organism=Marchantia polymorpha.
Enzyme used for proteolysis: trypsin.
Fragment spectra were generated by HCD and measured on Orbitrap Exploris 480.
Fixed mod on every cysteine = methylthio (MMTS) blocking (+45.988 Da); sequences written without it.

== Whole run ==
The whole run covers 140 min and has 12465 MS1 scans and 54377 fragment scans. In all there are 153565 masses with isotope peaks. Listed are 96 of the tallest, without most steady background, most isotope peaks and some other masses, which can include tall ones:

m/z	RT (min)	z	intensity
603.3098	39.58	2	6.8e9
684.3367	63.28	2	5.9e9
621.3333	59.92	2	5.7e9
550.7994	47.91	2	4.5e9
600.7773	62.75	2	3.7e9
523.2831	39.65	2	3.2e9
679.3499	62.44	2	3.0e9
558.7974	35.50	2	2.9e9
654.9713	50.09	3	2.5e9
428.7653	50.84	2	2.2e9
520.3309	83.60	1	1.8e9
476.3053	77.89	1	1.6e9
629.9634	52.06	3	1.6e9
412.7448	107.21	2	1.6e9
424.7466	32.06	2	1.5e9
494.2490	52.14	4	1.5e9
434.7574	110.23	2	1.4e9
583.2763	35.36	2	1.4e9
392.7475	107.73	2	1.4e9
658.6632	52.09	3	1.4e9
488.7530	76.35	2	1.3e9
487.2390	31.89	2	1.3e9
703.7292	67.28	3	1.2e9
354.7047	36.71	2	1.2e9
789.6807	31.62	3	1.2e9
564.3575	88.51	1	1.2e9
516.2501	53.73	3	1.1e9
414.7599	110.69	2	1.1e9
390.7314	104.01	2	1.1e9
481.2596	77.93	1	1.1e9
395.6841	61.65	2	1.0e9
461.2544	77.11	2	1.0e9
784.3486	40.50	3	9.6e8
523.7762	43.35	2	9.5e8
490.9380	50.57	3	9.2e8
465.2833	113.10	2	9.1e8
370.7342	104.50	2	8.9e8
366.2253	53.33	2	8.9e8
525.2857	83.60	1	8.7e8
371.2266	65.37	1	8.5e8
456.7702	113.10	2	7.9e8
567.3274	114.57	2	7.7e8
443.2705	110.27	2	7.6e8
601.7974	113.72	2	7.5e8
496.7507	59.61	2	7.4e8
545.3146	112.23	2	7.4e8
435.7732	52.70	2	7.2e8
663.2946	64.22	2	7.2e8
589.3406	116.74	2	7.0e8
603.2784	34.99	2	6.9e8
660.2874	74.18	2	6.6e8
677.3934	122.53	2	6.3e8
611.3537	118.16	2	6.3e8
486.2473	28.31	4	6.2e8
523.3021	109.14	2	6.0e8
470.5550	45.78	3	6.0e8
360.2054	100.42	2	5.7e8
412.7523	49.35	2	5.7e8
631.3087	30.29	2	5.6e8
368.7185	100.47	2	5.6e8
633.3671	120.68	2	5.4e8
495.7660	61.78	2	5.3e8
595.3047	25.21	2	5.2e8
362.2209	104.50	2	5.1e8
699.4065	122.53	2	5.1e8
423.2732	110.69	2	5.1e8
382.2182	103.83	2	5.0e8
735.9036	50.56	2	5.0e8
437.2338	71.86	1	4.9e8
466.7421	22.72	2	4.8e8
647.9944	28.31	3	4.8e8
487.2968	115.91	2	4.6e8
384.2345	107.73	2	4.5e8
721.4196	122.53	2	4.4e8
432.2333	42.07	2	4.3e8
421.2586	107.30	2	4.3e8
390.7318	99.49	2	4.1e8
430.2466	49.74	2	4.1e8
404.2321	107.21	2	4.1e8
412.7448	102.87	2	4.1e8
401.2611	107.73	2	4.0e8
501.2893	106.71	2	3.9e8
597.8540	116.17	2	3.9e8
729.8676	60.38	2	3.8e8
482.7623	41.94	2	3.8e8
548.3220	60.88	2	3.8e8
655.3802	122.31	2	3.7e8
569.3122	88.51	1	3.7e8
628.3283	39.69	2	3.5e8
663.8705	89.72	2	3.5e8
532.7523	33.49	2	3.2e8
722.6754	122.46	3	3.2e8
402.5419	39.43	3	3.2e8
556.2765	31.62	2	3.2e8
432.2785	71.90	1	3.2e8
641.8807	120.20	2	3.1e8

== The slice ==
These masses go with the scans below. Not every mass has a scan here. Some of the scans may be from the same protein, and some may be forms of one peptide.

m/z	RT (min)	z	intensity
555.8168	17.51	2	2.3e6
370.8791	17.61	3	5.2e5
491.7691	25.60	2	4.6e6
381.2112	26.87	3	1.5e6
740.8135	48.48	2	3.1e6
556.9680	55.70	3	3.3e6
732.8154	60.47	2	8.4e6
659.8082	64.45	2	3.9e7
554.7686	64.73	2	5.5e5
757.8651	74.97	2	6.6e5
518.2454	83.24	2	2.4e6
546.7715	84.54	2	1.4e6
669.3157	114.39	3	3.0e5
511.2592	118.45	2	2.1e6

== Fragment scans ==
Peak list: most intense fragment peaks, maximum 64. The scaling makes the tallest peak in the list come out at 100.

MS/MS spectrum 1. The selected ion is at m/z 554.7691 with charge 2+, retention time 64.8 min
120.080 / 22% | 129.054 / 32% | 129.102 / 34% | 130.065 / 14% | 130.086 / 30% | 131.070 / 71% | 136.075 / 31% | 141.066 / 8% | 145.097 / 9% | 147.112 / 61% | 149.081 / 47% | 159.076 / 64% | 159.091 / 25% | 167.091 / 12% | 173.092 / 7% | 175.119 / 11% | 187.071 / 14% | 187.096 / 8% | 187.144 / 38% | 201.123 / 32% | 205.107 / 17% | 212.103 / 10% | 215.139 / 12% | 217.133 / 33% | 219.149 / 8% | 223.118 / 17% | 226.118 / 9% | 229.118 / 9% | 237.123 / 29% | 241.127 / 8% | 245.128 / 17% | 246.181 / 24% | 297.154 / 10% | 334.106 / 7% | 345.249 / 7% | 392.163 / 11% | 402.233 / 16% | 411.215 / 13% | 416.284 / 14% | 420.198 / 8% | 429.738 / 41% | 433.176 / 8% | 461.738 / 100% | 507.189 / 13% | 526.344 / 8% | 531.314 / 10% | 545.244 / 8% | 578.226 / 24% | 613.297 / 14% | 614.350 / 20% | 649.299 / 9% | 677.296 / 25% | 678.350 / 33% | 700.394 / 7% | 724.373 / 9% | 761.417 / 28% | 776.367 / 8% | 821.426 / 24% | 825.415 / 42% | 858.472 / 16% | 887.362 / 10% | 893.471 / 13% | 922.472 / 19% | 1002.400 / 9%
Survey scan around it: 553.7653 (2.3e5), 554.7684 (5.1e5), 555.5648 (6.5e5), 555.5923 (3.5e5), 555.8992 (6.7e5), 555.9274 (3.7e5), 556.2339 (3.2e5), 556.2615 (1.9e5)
Candidate: DAPFM(ox)DAVVK (99%)
Protein: Protease Do-like PDZ domain-containing protein (AXG93_2839s1370, A0A176VFF4)
Matched peaks: {"imm(F)": 120.080, "y(1)-H2O": 129.102, "y(1)-NH3": 130.086, "y(1)": 147.112, "a(2)": 159.076, "b(2)": 187.071, "y(2)": 246.181, "internal M(ox)DA": 334.106, "y(3)": 345.249, "internal PFM(ox)": 392.163, "y(4)": 416.284, "y(8)-CH4SO++": 429.738, "internal M(ox)DAV": 433.176, "y(8)++": 461.738, "internal PFM(ox)D": 507.189, "y(5)": 531.314, "b(5)": 578.226, "y(6)-CH4SO": 614.350, "internal PFM(ox)DAV": 677.296, "y(6)": 678.350, "y(7)-CH4SO": 761.417, "y(7)": 825.415, "y(8)-CH4SO": 858.472, "y(8)": 922.472}

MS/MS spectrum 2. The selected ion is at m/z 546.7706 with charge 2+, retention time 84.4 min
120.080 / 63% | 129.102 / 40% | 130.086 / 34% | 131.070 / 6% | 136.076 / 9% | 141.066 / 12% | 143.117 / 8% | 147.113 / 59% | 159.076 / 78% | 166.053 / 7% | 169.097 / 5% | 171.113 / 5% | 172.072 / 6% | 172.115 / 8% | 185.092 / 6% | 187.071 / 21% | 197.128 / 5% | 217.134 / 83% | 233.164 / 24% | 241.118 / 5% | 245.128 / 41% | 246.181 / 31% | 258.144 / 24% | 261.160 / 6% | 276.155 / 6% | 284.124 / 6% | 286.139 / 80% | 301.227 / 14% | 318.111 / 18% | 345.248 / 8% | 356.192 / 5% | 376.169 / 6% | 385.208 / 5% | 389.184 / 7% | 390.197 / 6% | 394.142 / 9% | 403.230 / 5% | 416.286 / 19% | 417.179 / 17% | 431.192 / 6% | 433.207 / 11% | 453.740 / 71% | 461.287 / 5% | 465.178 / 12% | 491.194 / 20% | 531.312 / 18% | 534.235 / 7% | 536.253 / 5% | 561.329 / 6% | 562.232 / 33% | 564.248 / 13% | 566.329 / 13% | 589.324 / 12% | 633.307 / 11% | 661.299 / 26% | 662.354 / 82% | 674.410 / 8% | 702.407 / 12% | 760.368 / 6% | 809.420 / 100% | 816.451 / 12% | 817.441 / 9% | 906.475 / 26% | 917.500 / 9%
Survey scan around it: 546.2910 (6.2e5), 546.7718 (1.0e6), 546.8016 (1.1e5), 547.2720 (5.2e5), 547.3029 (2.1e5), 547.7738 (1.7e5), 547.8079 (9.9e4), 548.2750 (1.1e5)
Relative to scan 1, the neutral mass is about 16.00 Da lighter. The peaks in common include that scan's b(2), y(1), y(2), y(3), y(4) and y(5). Shifted by that mass, divided by the ion's charge: scan 1's b(5) to 562.232, y(6) to 662.354, y(7) to 809.420, y(8) to 906.475, y(8)++ to 453.740.
Candidate: DAPFMDAVVK (99%)
Protein: Protease Do-like PDZ domain-containing protein (AXG93_2839s1370, A0A176VFF4)
Matched peaks: {"imm(F)": 120.080, "y(1)-H2O": 129.102, "y(1)-NH3": 130.086, "internal AV-CO": 143.117, "y(1)": 147.113, "a(2)": 159.076, "internal AP": 169.097, "internal AV": 171.113, "b(2)": 187.071, "internal PF-CO": 217.134, "internal PF": 245.128, "y(2)": 246.181, "b(3)": 284.124, "internal DAV": 286.139, "internal MDA": 318.111, "y(3)": 345.248, "internal PFM": 376.169, "internal DAVV": 385.208, "internal FMD": 394.142, "y(4)": 416.286, "internal MDAV": 417.179, "b(4)": 431.192, "y(8)++": 453.740, "internal FMDA": 465.178, "internal PFMD": 491.194, "y(5)": 531.312, "a(5)": 534.235, "b(5)": 562.232, "internal PFMDAV": 661.299, "y(6)": 662.354, "y(7)": 809.420, "y(8)": 906.475}

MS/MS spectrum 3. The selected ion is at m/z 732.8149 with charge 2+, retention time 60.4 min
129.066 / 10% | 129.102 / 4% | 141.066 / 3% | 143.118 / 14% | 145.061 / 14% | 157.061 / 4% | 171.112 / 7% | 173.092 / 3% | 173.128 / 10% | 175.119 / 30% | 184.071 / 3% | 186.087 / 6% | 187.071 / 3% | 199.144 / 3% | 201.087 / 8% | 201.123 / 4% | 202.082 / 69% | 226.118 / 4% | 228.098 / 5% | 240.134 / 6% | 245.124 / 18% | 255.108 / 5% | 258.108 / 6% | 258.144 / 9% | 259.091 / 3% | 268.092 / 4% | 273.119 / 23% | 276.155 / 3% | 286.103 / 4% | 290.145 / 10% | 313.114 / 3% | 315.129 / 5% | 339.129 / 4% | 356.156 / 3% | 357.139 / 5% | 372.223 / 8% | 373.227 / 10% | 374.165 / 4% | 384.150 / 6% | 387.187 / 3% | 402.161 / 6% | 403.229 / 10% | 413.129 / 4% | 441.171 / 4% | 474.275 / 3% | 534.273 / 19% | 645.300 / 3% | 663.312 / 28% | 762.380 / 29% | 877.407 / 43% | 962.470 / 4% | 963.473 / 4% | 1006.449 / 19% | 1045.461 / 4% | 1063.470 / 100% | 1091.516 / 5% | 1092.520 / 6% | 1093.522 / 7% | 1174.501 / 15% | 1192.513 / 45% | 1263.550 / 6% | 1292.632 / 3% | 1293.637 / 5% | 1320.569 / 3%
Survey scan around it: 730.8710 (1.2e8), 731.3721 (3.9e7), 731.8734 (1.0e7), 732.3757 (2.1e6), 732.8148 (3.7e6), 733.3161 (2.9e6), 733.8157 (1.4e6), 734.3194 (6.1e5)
Candidate: SGGAEGEDVEMLDR (99%)
Protein: Protease Do-like PDZ domain-containing protein (AXG93_2839s1370, A0A176VFF4)
Matched peaks: {"internal GA": 129.066, "b(2)": 145.061, "internal AE-CO": 173.092, "y(1)": 175.119, "b(3)-H2O": 184.071, "internal GGA": 186.087, "internal EG": 187.071, "internal AE": 201.087, "b(3)": 202.082, "a(4)": 245.124, "b(4)-H2O": 255.108, "internal GAE": 258.108, "b(4)": 273.119, "y(2)": 290.145, "internal GGAE": 315.129, "a(5)": 374.165, "b(5)-H2O": 384.150, "b(5)": 402.161, "y(3)": 403.229, "b(6)-H2O": 441.171, "y(4)": 534.273, "y(5)-H2O": 645.300, "y(5)": 663.312, "y(6)": 762.380, "y(7)": 877.407, "y(8)": 1006.449, "y(9)-H2O": 1045.461, "y(9)": 1063.470, "y(10)-H2O": 1174.501, "y(10)": 1192.513, "y(11)": 1263.550, "y(12)": 1320.569}

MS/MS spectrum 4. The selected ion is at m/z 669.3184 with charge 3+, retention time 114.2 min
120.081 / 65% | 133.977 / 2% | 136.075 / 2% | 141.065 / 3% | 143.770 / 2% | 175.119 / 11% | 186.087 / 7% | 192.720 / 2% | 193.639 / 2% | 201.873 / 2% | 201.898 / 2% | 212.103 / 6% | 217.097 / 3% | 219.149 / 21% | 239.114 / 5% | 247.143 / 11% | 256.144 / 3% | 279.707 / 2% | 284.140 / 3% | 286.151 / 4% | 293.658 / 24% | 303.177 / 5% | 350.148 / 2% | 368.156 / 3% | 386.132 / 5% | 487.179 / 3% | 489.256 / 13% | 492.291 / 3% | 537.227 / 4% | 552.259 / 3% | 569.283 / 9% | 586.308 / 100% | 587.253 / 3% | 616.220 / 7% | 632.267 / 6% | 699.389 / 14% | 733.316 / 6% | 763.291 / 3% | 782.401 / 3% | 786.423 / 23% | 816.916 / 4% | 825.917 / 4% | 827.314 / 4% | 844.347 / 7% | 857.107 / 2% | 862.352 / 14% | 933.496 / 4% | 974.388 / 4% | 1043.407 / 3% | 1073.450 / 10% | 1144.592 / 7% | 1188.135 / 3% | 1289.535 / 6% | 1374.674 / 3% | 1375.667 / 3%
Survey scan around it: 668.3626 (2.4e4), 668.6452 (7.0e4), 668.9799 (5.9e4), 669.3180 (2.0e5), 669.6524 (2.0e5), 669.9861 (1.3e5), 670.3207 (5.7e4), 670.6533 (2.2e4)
Candidate: VFCVHTEPNFSLPWQR (99%)
Protein: Protease Do-like PDZ domain-containing protein (AXG93_2839s1370, A0A176VFF4)
Matched peaks: {"imm(F)": 120.081, "y(1)": 175.119, "internal PN": 212.103, "a(2)": 219.149, "internal HT": 239.114, "b(2)": 247.143, "internal PW-CO": 256.144, "internal PW": 284.140, "y(2)-NH3": 286.151, "y(4)++": 293.658, "y(2)": 303.177, "internal HTE-H2O": 350.148, "internal HTE": 368.156, "internal CVH": 386.132, "internal CVHT": 487.179, "y(3)": 489.256, "b(9)++": 537.227, "y(4)-NH3": 569.283, "y(4)": 586.308, "b(5)": 632.267, "y(5)": 699.389, "b(6)": 733.316, "y(6)": 786.423, "b(7)-H2O": 844.347, "b(7)": 862.352, "y(7)": 933.496, "b(9)": 1073.450, "y(9)": 1144.592, "b(11)-H2O": 1289.535, "y(11)": 1374.674, "y(11) M+1": 1375.667}

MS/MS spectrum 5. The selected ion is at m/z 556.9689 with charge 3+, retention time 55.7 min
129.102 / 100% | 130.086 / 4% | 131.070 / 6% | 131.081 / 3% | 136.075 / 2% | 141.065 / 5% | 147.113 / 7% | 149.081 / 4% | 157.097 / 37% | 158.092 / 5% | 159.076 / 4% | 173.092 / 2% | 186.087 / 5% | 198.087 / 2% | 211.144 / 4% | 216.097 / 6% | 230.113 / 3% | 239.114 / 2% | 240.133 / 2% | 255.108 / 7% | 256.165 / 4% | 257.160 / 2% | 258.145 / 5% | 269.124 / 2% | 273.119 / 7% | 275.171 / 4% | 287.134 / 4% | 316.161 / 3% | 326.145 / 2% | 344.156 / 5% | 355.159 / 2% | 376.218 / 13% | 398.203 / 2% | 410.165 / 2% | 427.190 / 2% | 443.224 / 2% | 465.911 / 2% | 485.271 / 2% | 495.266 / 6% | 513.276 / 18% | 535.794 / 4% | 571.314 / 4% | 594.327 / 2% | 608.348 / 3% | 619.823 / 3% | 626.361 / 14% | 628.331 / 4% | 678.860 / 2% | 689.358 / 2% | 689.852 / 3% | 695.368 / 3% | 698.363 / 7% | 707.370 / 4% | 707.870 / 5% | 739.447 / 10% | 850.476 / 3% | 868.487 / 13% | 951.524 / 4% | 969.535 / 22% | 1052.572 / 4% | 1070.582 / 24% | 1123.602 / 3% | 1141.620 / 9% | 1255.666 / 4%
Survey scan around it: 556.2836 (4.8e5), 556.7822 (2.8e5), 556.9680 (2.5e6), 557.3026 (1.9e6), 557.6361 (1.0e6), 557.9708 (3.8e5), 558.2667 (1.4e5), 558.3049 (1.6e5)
Candidate: GVVGTNATTEILHTQK (99%)
Protein: Protease Do-like PDZ domain-containing protein (AXG93_2839s1370, A0A176VFF4)
Matched peaks: {"a(2)": 129.102, "y(1)-NH3": 130.086, "internal GT-CO": 131.081, "internal GT-H2O": 141.065, "y(1)": 147.113, "b(2)": 157.097, "internal NA-CO": 158.092, "internal GT": 159.076, "internal AT": 173.092, "internal NA": 186.087, "internal TN-H2O": 198.087, "internal TN": 216.097, "internal TQ": 230.113, "internal HT": 239.114, "internal GTN-H2O": 255.108, "b(3)": 256.165, "y(2)-H2O": 257.160, "y(2)-NH3": 258.145, "internal TNA-H2O": 269.124, "internal GTN": 273.119, "y(2)": 275.171, "internal TNA": 287.134, "internal GTNA": 344.156, "y(3)": 376.218, "y(8)++": 485.271, "y(4)-H2O": 495.266, "y(4)": 513.276, "y(9)++": 535.794, "y(10)++": 571.314, "y(5)-H2O": 608.348, "y(11)-NH3++": 619.823, "y(5)": 626.361, "y(11)++": 628.331, "y(12)++": 678.860, "b(14)-NH3++": 689.358, "y(13)-H2O++": 698.363, "y(13)++": 707.370, "y(13)++ M+1": 707.870, "y(6)": 739.447, "y(7)-H2O": 850.476, "y(7)": 868.487, "y(8)-H2O": 951.524, "y(8)": 969.535, "y(9)-H2O": 1052.572, "y(9)": 1070.582, "y(10)-H2O": 1123.602, "y(10)": 1141.620, "y(11)": 1255.666}

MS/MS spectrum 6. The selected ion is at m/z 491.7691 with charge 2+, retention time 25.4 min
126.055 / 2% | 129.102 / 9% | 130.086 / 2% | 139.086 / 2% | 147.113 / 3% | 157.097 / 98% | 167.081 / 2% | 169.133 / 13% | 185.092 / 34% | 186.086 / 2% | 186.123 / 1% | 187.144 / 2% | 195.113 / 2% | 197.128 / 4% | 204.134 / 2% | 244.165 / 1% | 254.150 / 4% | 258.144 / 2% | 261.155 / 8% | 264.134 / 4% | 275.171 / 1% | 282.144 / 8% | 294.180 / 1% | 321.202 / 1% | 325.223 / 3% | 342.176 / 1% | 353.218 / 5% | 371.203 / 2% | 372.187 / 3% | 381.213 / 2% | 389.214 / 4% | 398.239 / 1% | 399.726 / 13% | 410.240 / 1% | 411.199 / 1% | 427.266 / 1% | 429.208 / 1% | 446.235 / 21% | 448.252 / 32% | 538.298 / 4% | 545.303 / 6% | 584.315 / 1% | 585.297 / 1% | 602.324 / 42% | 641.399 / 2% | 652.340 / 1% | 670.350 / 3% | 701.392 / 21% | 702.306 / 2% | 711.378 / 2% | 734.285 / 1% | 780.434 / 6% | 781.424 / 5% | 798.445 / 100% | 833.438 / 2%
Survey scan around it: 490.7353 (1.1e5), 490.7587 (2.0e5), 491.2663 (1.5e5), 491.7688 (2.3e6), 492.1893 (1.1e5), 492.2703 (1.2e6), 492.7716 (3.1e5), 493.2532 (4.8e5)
Candidate: SPPVGVGQGGK (99%)
Protein: Protease Do-like PDZ domain-containing protein (AXG93_2839s1370, A0A176VFF4)
Matched peaks: {"y(1)-H2O": 129.102, "y(1)-NH3": 130.086, "y(1)": 147.113, "a(2)": 157.097, "b(2)-H2O": 167.081, "internal PV-CO": 169.133, "b(2)": 185.092, "internal GQ": 186.086, "y(2)-H2O": 186.123, "internal PP": 195.113, "internal PV": 197.128, "y(2)": 204.134, "a(3)": 254.150, "y(3)": 261.155, "b(3)-H2O": 264.134, "b(3)": 282.144, "internal PPV": 294.180, "internal GVGQ": 342.176, "a(4)": 353.218, "y(4)-H2O": 371.203, "y(4)-NH3": 372.187, "b(4)": 381.213, "y(4)": 389.214, "y(9)++": 399.726, "internal PVGVG": 410.240, "y(5)-NH3": 429.208, "y(5)": 446.235, "y(10)++": 448.252, "internal PVGVGQ": 538.298, "y(6)": 545.303, "y(7)-NH3": 585.297, "y(7)": 602.324, "y(8)": 701.392, "y(9)-NH3": 781.424, "y(9)": 798.445}

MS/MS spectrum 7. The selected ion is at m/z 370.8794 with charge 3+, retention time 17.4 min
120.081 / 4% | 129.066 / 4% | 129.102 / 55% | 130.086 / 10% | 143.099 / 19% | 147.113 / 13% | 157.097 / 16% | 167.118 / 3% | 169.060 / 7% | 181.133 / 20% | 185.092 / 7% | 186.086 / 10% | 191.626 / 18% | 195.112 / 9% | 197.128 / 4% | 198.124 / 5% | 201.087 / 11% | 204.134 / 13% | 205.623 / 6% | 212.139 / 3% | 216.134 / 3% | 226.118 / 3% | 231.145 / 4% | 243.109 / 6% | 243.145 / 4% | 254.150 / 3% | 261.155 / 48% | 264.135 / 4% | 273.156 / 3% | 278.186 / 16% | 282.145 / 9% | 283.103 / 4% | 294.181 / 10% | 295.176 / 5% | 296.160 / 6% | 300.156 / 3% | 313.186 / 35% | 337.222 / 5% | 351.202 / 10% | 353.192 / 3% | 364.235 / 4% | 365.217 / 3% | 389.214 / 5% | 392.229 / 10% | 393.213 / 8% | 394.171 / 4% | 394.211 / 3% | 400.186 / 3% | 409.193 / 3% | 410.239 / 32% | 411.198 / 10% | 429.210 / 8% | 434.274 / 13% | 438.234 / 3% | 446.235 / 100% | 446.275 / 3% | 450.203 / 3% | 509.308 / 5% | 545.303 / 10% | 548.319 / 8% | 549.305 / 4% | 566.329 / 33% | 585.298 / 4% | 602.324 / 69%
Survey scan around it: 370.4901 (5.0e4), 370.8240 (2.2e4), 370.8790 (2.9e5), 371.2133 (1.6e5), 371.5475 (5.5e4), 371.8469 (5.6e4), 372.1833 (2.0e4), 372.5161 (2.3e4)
Relative to scan 6, this peptide measures about 128.09 Da heavier. The peaks in common include scan 6's y(1), y(2), y(3), y(4), y(5), y(6) and y(7). Moved by the same mass: scan 6's b(2) to 313.186 (b(3) here), b(3) to 410.239 (b(4) here), b(4) to 509.308 (b(5) here).
Candidate: KSPPVGVGQGGK (99%)
Protein: Protease Do-like PDZ domain-containing protein (AXG93_2839s1370, A0A176VFF4)
Matched peaks: {"y(1)-H2O": 129.102, "y(1)-NH3": 130.086, "y(1)": 147.113, "b(3)++": 157.097, "internal SP": 185.092, "internal GQ": 186.086, "y(4)++": 195.112, "internal PV": 197.128, "b(2)-H2O": 198.124, "y(2)": 204.134, "b(4)++": 205.623, "b(2)": 216.134, "internal GQG": 243.109, "y(3)-H2O": 243.145, "internal PVG": 254.150, "y(3)": 261.155, "internal SPP-H2O": 264.135, "y(6)++": 273.156, "internal SPP": 282.145, "internal PPV": 294.181, "b(3)-H2O": 295.176, "b(3)-NH3": 296.160, "b(3)": 313.186, "y(8)++": 351.202, "y(4)": 389.214, "b(4)-H2O": 392.229, "b(4)-NH3": 393.213, "b(4)": 410.239, "y(5)-NH3": 429.210, "y(5)": 446.235, "b(5)": 509.308, "y(6)": 545.303, "b(6)-H2O": 548.319, "b(6)-NH3": 549.305, "b(6)": 566.329, "y(7)-NH3": 585.298, "y(7)": 602.324}

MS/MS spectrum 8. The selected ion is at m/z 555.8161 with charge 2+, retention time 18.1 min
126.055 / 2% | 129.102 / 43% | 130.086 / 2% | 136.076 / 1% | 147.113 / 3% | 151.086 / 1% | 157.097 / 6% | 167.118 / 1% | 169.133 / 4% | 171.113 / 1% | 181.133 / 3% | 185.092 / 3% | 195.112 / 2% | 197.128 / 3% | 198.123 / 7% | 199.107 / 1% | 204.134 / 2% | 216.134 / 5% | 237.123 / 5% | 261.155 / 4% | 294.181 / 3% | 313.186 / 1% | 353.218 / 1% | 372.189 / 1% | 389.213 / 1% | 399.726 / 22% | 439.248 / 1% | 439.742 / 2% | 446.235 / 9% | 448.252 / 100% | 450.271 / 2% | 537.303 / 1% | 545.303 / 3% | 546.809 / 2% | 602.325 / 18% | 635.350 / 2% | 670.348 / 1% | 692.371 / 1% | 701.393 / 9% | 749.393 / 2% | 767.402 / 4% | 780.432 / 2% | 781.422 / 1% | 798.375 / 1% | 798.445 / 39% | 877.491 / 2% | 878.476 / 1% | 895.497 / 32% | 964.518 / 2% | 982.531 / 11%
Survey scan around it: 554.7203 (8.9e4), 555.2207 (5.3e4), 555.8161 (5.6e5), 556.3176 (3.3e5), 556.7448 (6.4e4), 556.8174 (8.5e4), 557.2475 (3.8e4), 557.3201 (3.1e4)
Same neutral mass as scan 7, in a different charge state. The peaks in common include scan 7's b(3), y(1), y(2), y(3), y(4), y(5), y(6) and y(7).
Candidate: KSPPVGVGQGGK (99%)
Protein: Protease Do-like PDZ domain-containing protein (AXG93_2839s1370, A0A176VFF4)
Matched peaks: {"y(1)-H2O": 129.102, "y(1)-NH3": 130.086, "y(1)": 147.113, "internal VG": 157.097, "internal PP-CO": 167.118, "internal PV-CO": 169.133, "internal SP": 185.092, "internal PP": 195.112, "internal PV": 197.128, "b(2)-H2O": 198.123, "b(2)-NH3": 199.107, "y(2)": 204.134, "b(2)": 216.134, "y(3)": 261.155, "internal PPV": 294.181, "b(3)": 313.186, "internal PVGV": 353.218, "y(4)-NH3": 372.189, "y(4)": 389.213, "y(9)++": 399.726, "y(10)-NH3++": 439.742, "y(5)": 446.235, "y(10)++": 448.252, "internal PPVGV": 450.271, "y(6)": 545.303, "precursor-H2O++": 546.809, "y(7)": 602.325, "y(8)": 701.393, "y(9)-NH3": 781.422, "y(9)": 798.445, "y(10)-NH3": 878.476, "y(10)": 895.497, "b(11)": 964.518, "y(11)": 982.531}

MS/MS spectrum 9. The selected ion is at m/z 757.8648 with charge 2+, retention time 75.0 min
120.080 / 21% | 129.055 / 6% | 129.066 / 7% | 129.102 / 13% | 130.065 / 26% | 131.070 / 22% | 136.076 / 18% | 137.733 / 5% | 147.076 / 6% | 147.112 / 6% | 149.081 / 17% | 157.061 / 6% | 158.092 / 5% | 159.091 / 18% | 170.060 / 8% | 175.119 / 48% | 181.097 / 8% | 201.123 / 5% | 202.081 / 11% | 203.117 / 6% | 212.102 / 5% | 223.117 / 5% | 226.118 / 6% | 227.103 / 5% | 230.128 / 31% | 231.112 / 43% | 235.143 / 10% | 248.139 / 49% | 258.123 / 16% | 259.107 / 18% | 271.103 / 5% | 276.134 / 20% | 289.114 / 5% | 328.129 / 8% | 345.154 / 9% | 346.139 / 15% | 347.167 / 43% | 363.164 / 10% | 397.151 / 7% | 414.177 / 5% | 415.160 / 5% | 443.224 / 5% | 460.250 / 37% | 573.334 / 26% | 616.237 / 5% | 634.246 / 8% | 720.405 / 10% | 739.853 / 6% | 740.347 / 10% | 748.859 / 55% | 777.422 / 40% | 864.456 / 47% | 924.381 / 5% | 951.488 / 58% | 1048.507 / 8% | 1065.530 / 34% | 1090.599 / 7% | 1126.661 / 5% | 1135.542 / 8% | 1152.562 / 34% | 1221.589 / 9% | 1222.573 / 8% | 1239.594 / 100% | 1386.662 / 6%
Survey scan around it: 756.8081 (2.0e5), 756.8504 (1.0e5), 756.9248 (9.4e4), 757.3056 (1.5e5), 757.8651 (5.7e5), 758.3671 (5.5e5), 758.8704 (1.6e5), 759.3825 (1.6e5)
Candidate: QFSSNSSGFIIGDR (99%)
Protein: Protease Do-like PDZ domain-containing protein (AXG93_2839s1370, A0A176VFF4)
Matched peaks: {"imm(F)": 120.080, "y(1)-NH3": 158.092, "y(1)": 175.119, "internal SN": 202.081, "a(2)": 248.139, "b(2)-H2O": 258.123, "b(2)-NH3": 259.107, "internal SSN-H2O": 271.103, "b(2)": 276.134, "internal SSN": 289.114, "b(3)-H2O": 345.154, "b(3)-NH3": 346.139, "y(3)": 347.167, "b(3)": 363.164, "y(4)-NH3": 443.224, "y(4)": 460.250, "y(5)": 573.334, "b(6)-NH3": 634.246, "y(6)": 720.405, "precursor-H2O++": 748.859, "y(7)": 777.422, "y(8)": 864.456, "b(9)-H2O": 924.381, "y(9)": 951.488, "y(10)-NH3": 1048.507, "y(10)": 1065.530, "y(11)-NH3": 1135.542, "y(11)": 1152.562, "y(12)-H2O": 1221.589, "y(12)-NH3": 1222.573, "y(12)": 1239.594, "y(13)": 1386.662}

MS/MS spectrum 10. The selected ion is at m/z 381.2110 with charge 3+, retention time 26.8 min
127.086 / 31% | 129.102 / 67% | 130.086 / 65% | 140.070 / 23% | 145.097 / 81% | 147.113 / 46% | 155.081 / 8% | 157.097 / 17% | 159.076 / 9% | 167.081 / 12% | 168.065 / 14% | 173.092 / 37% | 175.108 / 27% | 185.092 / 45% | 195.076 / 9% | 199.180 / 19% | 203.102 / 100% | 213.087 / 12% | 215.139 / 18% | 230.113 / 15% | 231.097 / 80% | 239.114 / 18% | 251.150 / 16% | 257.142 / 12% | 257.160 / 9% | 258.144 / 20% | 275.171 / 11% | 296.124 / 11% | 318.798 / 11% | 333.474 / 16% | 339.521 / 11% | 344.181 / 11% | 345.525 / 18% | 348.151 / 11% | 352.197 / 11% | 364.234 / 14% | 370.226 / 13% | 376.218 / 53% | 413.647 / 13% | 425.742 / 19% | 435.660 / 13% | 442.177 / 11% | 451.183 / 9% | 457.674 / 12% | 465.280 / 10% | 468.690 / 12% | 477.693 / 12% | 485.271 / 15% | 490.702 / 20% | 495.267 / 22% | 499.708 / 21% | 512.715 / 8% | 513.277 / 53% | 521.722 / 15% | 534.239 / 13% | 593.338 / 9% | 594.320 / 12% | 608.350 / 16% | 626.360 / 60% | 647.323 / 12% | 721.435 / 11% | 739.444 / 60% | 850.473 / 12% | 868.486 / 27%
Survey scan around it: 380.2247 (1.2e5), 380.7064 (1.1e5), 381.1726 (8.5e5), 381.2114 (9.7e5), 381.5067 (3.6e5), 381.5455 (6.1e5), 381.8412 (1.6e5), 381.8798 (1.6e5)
Relative to scan 5, this peptide measures about 527.27 Da lighter. Recurring here: that scan's y(1), y(2), y(3), y(4), y(5), y(6), y(7) and y(8)++.
Candidate: ATTEILHTQK (99%)
Protein: Protease Do-like PDZ domain-containing protein (AXG93_2839s1370, A0A176VFF4)
Matched peaks: {"y(1)-H2O": 129.102, "y(1)-NH3": 130.086, "a(2)": 145.097, "y(1)": 147.113, "b(2)-H2O": 155.081, "b(2)": 173.092, "internal TT-CO": 175.108, "internal TT-H2O": 185.092, "internal TT": 203.102, "internal TE-H2O": 213.087, "internal TQ": 230.113, "internal TE": 231.097, "internal HT": 239.114, "internal LH": 251.150, "y(4)++": 257.142, "y(2)-H2O": 257.160, "y(2)-NH3": 258.144, "y(2)": 275.171, "internal TEI": 344.181, "internal LHT": 352.197, "internal ILH": 364.234, "y(6)++": 370.226, "y(3)": 376.218, "y(7)-H2O++": 425.742, "internal ILHT": 465.280, "y(8)++": 485.271, "y(4)-H2O": 495.267, "y(4)": 513.277, "y(5)-H2O": 608.350, "y(5)": 626.360, "y(6)-H2O": 721.435, "y(6)": 739.444, "y(7)-H2O": 850.473, "y(7)": 868.486}

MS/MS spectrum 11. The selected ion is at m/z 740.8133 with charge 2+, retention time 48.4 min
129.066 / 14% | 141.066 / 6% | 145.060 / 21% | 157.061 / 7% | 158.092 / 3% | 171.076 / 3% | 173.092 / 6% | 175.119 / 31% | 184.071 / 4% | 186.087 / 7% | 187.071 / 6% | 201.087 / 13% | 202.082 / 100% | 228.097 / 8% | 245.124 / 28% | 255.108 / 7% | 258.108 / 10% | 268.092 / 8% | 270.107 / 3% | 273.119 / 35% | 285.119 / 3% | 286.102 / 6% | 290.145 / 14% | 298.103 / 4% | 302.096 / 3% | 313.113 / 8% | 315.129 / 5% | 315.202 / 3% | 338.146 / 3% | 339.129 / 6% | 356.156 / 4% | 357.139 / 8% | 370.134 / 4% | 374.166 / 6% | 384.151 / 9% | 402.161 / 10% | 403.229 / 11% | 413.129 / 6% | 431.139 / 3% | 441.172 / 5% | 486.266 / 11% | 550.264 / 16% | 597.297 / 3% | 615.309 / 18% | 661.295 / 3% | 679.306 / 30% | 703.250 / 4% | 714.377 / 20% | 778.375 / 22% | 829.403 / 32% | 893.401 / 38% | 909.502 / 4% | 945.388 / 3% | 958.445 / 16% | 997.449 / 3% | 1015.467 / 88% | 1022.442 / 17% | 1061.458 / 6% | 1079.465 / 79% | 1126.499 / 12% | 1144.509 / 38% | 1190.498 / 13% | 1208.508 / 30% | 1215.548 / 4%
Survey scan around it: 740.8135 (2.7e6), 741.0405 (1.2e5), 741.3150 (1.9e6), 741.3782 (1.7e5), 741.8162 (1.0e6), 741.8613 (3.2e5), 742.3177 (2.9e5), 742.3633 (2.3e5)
Against scan 3, this peptide measures about 16.00 Da heavier. Recurring here: that scan's b(2), b(3), b(4), b(5), y(1), y(2) and y(3). Moved by the same mass: that scan's y(4) to 550.264, y(5) to 679.306, y(6) to 778.375, y(7) to 893.401, y(8) to 1022.442.
Candidate: SGGAEGEDVEM(ox)LDR (99%)
Protein: Protease Do-like PDZ domain-containing protein (AXG93_2839s1370, A0A176VFF4)
Matched peaks: {"internal GA": 129.066, "b(2)": 145.060, "y(1)-NH3": 158.092, "internal AE-CO": 173.092, "y(1)": 175.119, "b(3)-H2O": 184.071, "internal GGA": 186.087, "internal EG": 187.071, "internal AE": 201.087, "b(3)": 202.082, "a(4)": 245.124, "b(4)-H2O": 255.108, "internal GAE": 258.108, "b(4)": 273.119, "y(2)": 290.145, "internal GED": 302.096, "internal GGAE": 315.129, "a(5)": 374.166, "b(5)-H2O": 384.151, "b(5)": 402.161, "y(3)": 403.229, "internal EGED": 431.139, "b(6)-H2O": 441.172, "y(4)-CH4SO": 486.266, "y(4)": 550.264, "y(5)-CH4SO": 615.309, "y(5)-H2O": 661.295, "y(5)": 679.306, "b(8)": 703.250, "y(6)-CH4SO": 714.377, "y(6)": 778.375, "y(7)-CH4SO": 829.403, "y(7)": 893.401, "y(8)-CH4SO": 958.445, "y(9)-CH4SO": 1015.467, "y(8)": 1022.442, "y(9)-H2O": 1061.458, "y(9)": 1079.465, "y(10)-CH4SO": 1144.509, "y(10)-H2O": 1190.498, "y(10)": 1208.508, "y(11)-CH4SO": 1215.548}

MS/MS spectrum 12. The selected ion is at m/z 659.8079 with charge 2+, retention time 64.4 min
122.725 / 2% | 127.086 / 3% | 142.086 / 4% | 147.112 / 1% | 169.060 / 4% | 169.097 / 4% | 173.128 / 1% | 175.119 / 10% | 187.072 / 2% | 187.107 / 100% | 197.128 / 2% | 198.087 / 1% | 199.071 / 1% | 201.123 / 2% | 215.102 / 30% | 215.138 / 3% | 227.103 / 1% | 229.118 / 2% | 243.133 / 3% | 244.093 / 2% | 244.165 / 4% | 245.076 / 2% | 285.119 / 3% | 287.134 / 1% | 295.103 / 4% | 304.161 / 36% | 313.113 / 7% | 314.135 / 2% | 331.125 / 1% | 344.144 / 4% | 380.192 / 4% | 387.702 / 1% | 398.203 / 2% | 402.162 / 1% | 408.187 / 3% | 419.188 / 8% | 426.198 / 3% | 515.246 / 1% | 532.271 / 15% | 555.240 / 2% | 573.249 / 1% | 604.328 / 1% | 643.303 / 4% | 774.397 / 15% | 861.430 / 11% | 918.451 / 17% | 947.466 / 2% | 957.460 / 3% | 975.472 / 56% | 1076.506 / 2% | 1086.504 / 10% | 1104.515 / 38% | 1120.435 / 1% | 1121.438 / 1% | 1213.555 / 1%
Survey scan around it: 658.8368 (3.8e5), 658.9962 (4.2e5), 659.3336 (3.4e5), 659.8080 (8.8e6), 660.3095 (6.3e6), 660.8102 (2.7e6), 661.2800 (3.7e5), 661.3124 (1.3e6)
Candidate: DVEGGSLELDER (99%)
Protein: Protease Do-like PDZ domain-containing protein (AXG93_2839s1370, A0A176VFF4)
Matched peaks: {"internal EG-H2O": 169.060, "internal SL-CO": 173.128, "y(1)": 175.119, "internal EG": 187.072, "a(2)": 187.107, "internal SL": 201.123, "b(2)": 215.102, "internal LE-CO": 215.138, "internal VE": 229.118, "internal LE": 243.133, "internal EGG": 244.093, "internal DE": 245.076, "y(2)-NH3": 287.134, "y(2)": 304.161, "internal EGGS": 331.125, "b(3)": 344.144, "y(6)++": 387.702, "y(3)-NH3": 402.162, "y(3)": 419.188, "y(4)-NH3": 515.246, "y(4)": 532.271, "y(5)-H2O": 643.303, "y(6)": 774.397, "y(7)": 861.430, "y(8)": 918.451, "y(9)-H2O": 957.460, "y(9)": 975.472, "y(10)-H2O": 1086.504, "y(10)": 1104.515}

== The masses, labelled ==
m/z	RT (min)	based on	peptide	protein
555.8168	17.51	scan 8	KSPPVGVGQGGK	Protease Do-like PDZ domain-containing protein (A0A176VFF4)
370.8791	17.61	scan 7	KSPPVGVGQGGK	Protease Do-like PDZ domain-containing protein (A0A176VFF4)
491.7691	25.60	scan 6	SPPVGVGQGGK	Protease Do-like PDZ domain-containing protein (A0A176VFF4)
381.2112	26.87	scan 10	ATTEILHTQK	Protease Do-like PDZ domain-containing protein (A0A176VFF4)
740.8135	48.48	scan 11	SGGAEGEDVEM(ox)LDR	Protease Do-like PDZ domain-containing protein (A0A176VFF4)
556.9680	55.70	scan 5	GVVGTNATTEILHTQK	Protease Do-like PDZ domain-containing protein (A0A176VFF4)
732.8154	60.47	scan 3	SGGAEGEDVEMLDR	Protease Do-like PDZ domain-containing protein (A0A176VFF4)
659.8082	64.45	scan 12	DVEGGSLELDER	Protease Do-like PDZ domain-containing protein (A0A176VFF4)
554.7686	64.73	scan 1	DAPFM(ox)DAVVK	Protease Do-like PDZ domain-containing protein (A0A176VFF4)
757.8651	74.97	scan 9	QFSSNSSGFIIGDR	Protease Do-like PDZ domain-containing protein (A0A176VFF4)
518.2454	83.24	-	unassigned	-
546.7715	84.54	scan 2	DAPFMDAVVK	Protease Do-like PDZ domain-containing protein (A0A176VFF4)
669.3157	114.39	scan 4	VFCVHTEPNFSLPWQR	Protease Do-like PDZ domain-containing protein (A0A176VFF4)
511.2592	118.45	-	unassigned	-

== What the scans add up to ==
- Scans 1, 2, 3, 4, 5, 6, 7, 8, 9, 10, 11 and 12: 9 peptides of Protease Do-like PDZ domain-containing protein (AXG93_2839s1370, A0A176VFF4). These scans cover residues 34-63, 84-95, 109-120, 160-185 and 188-201 of its 640 residues.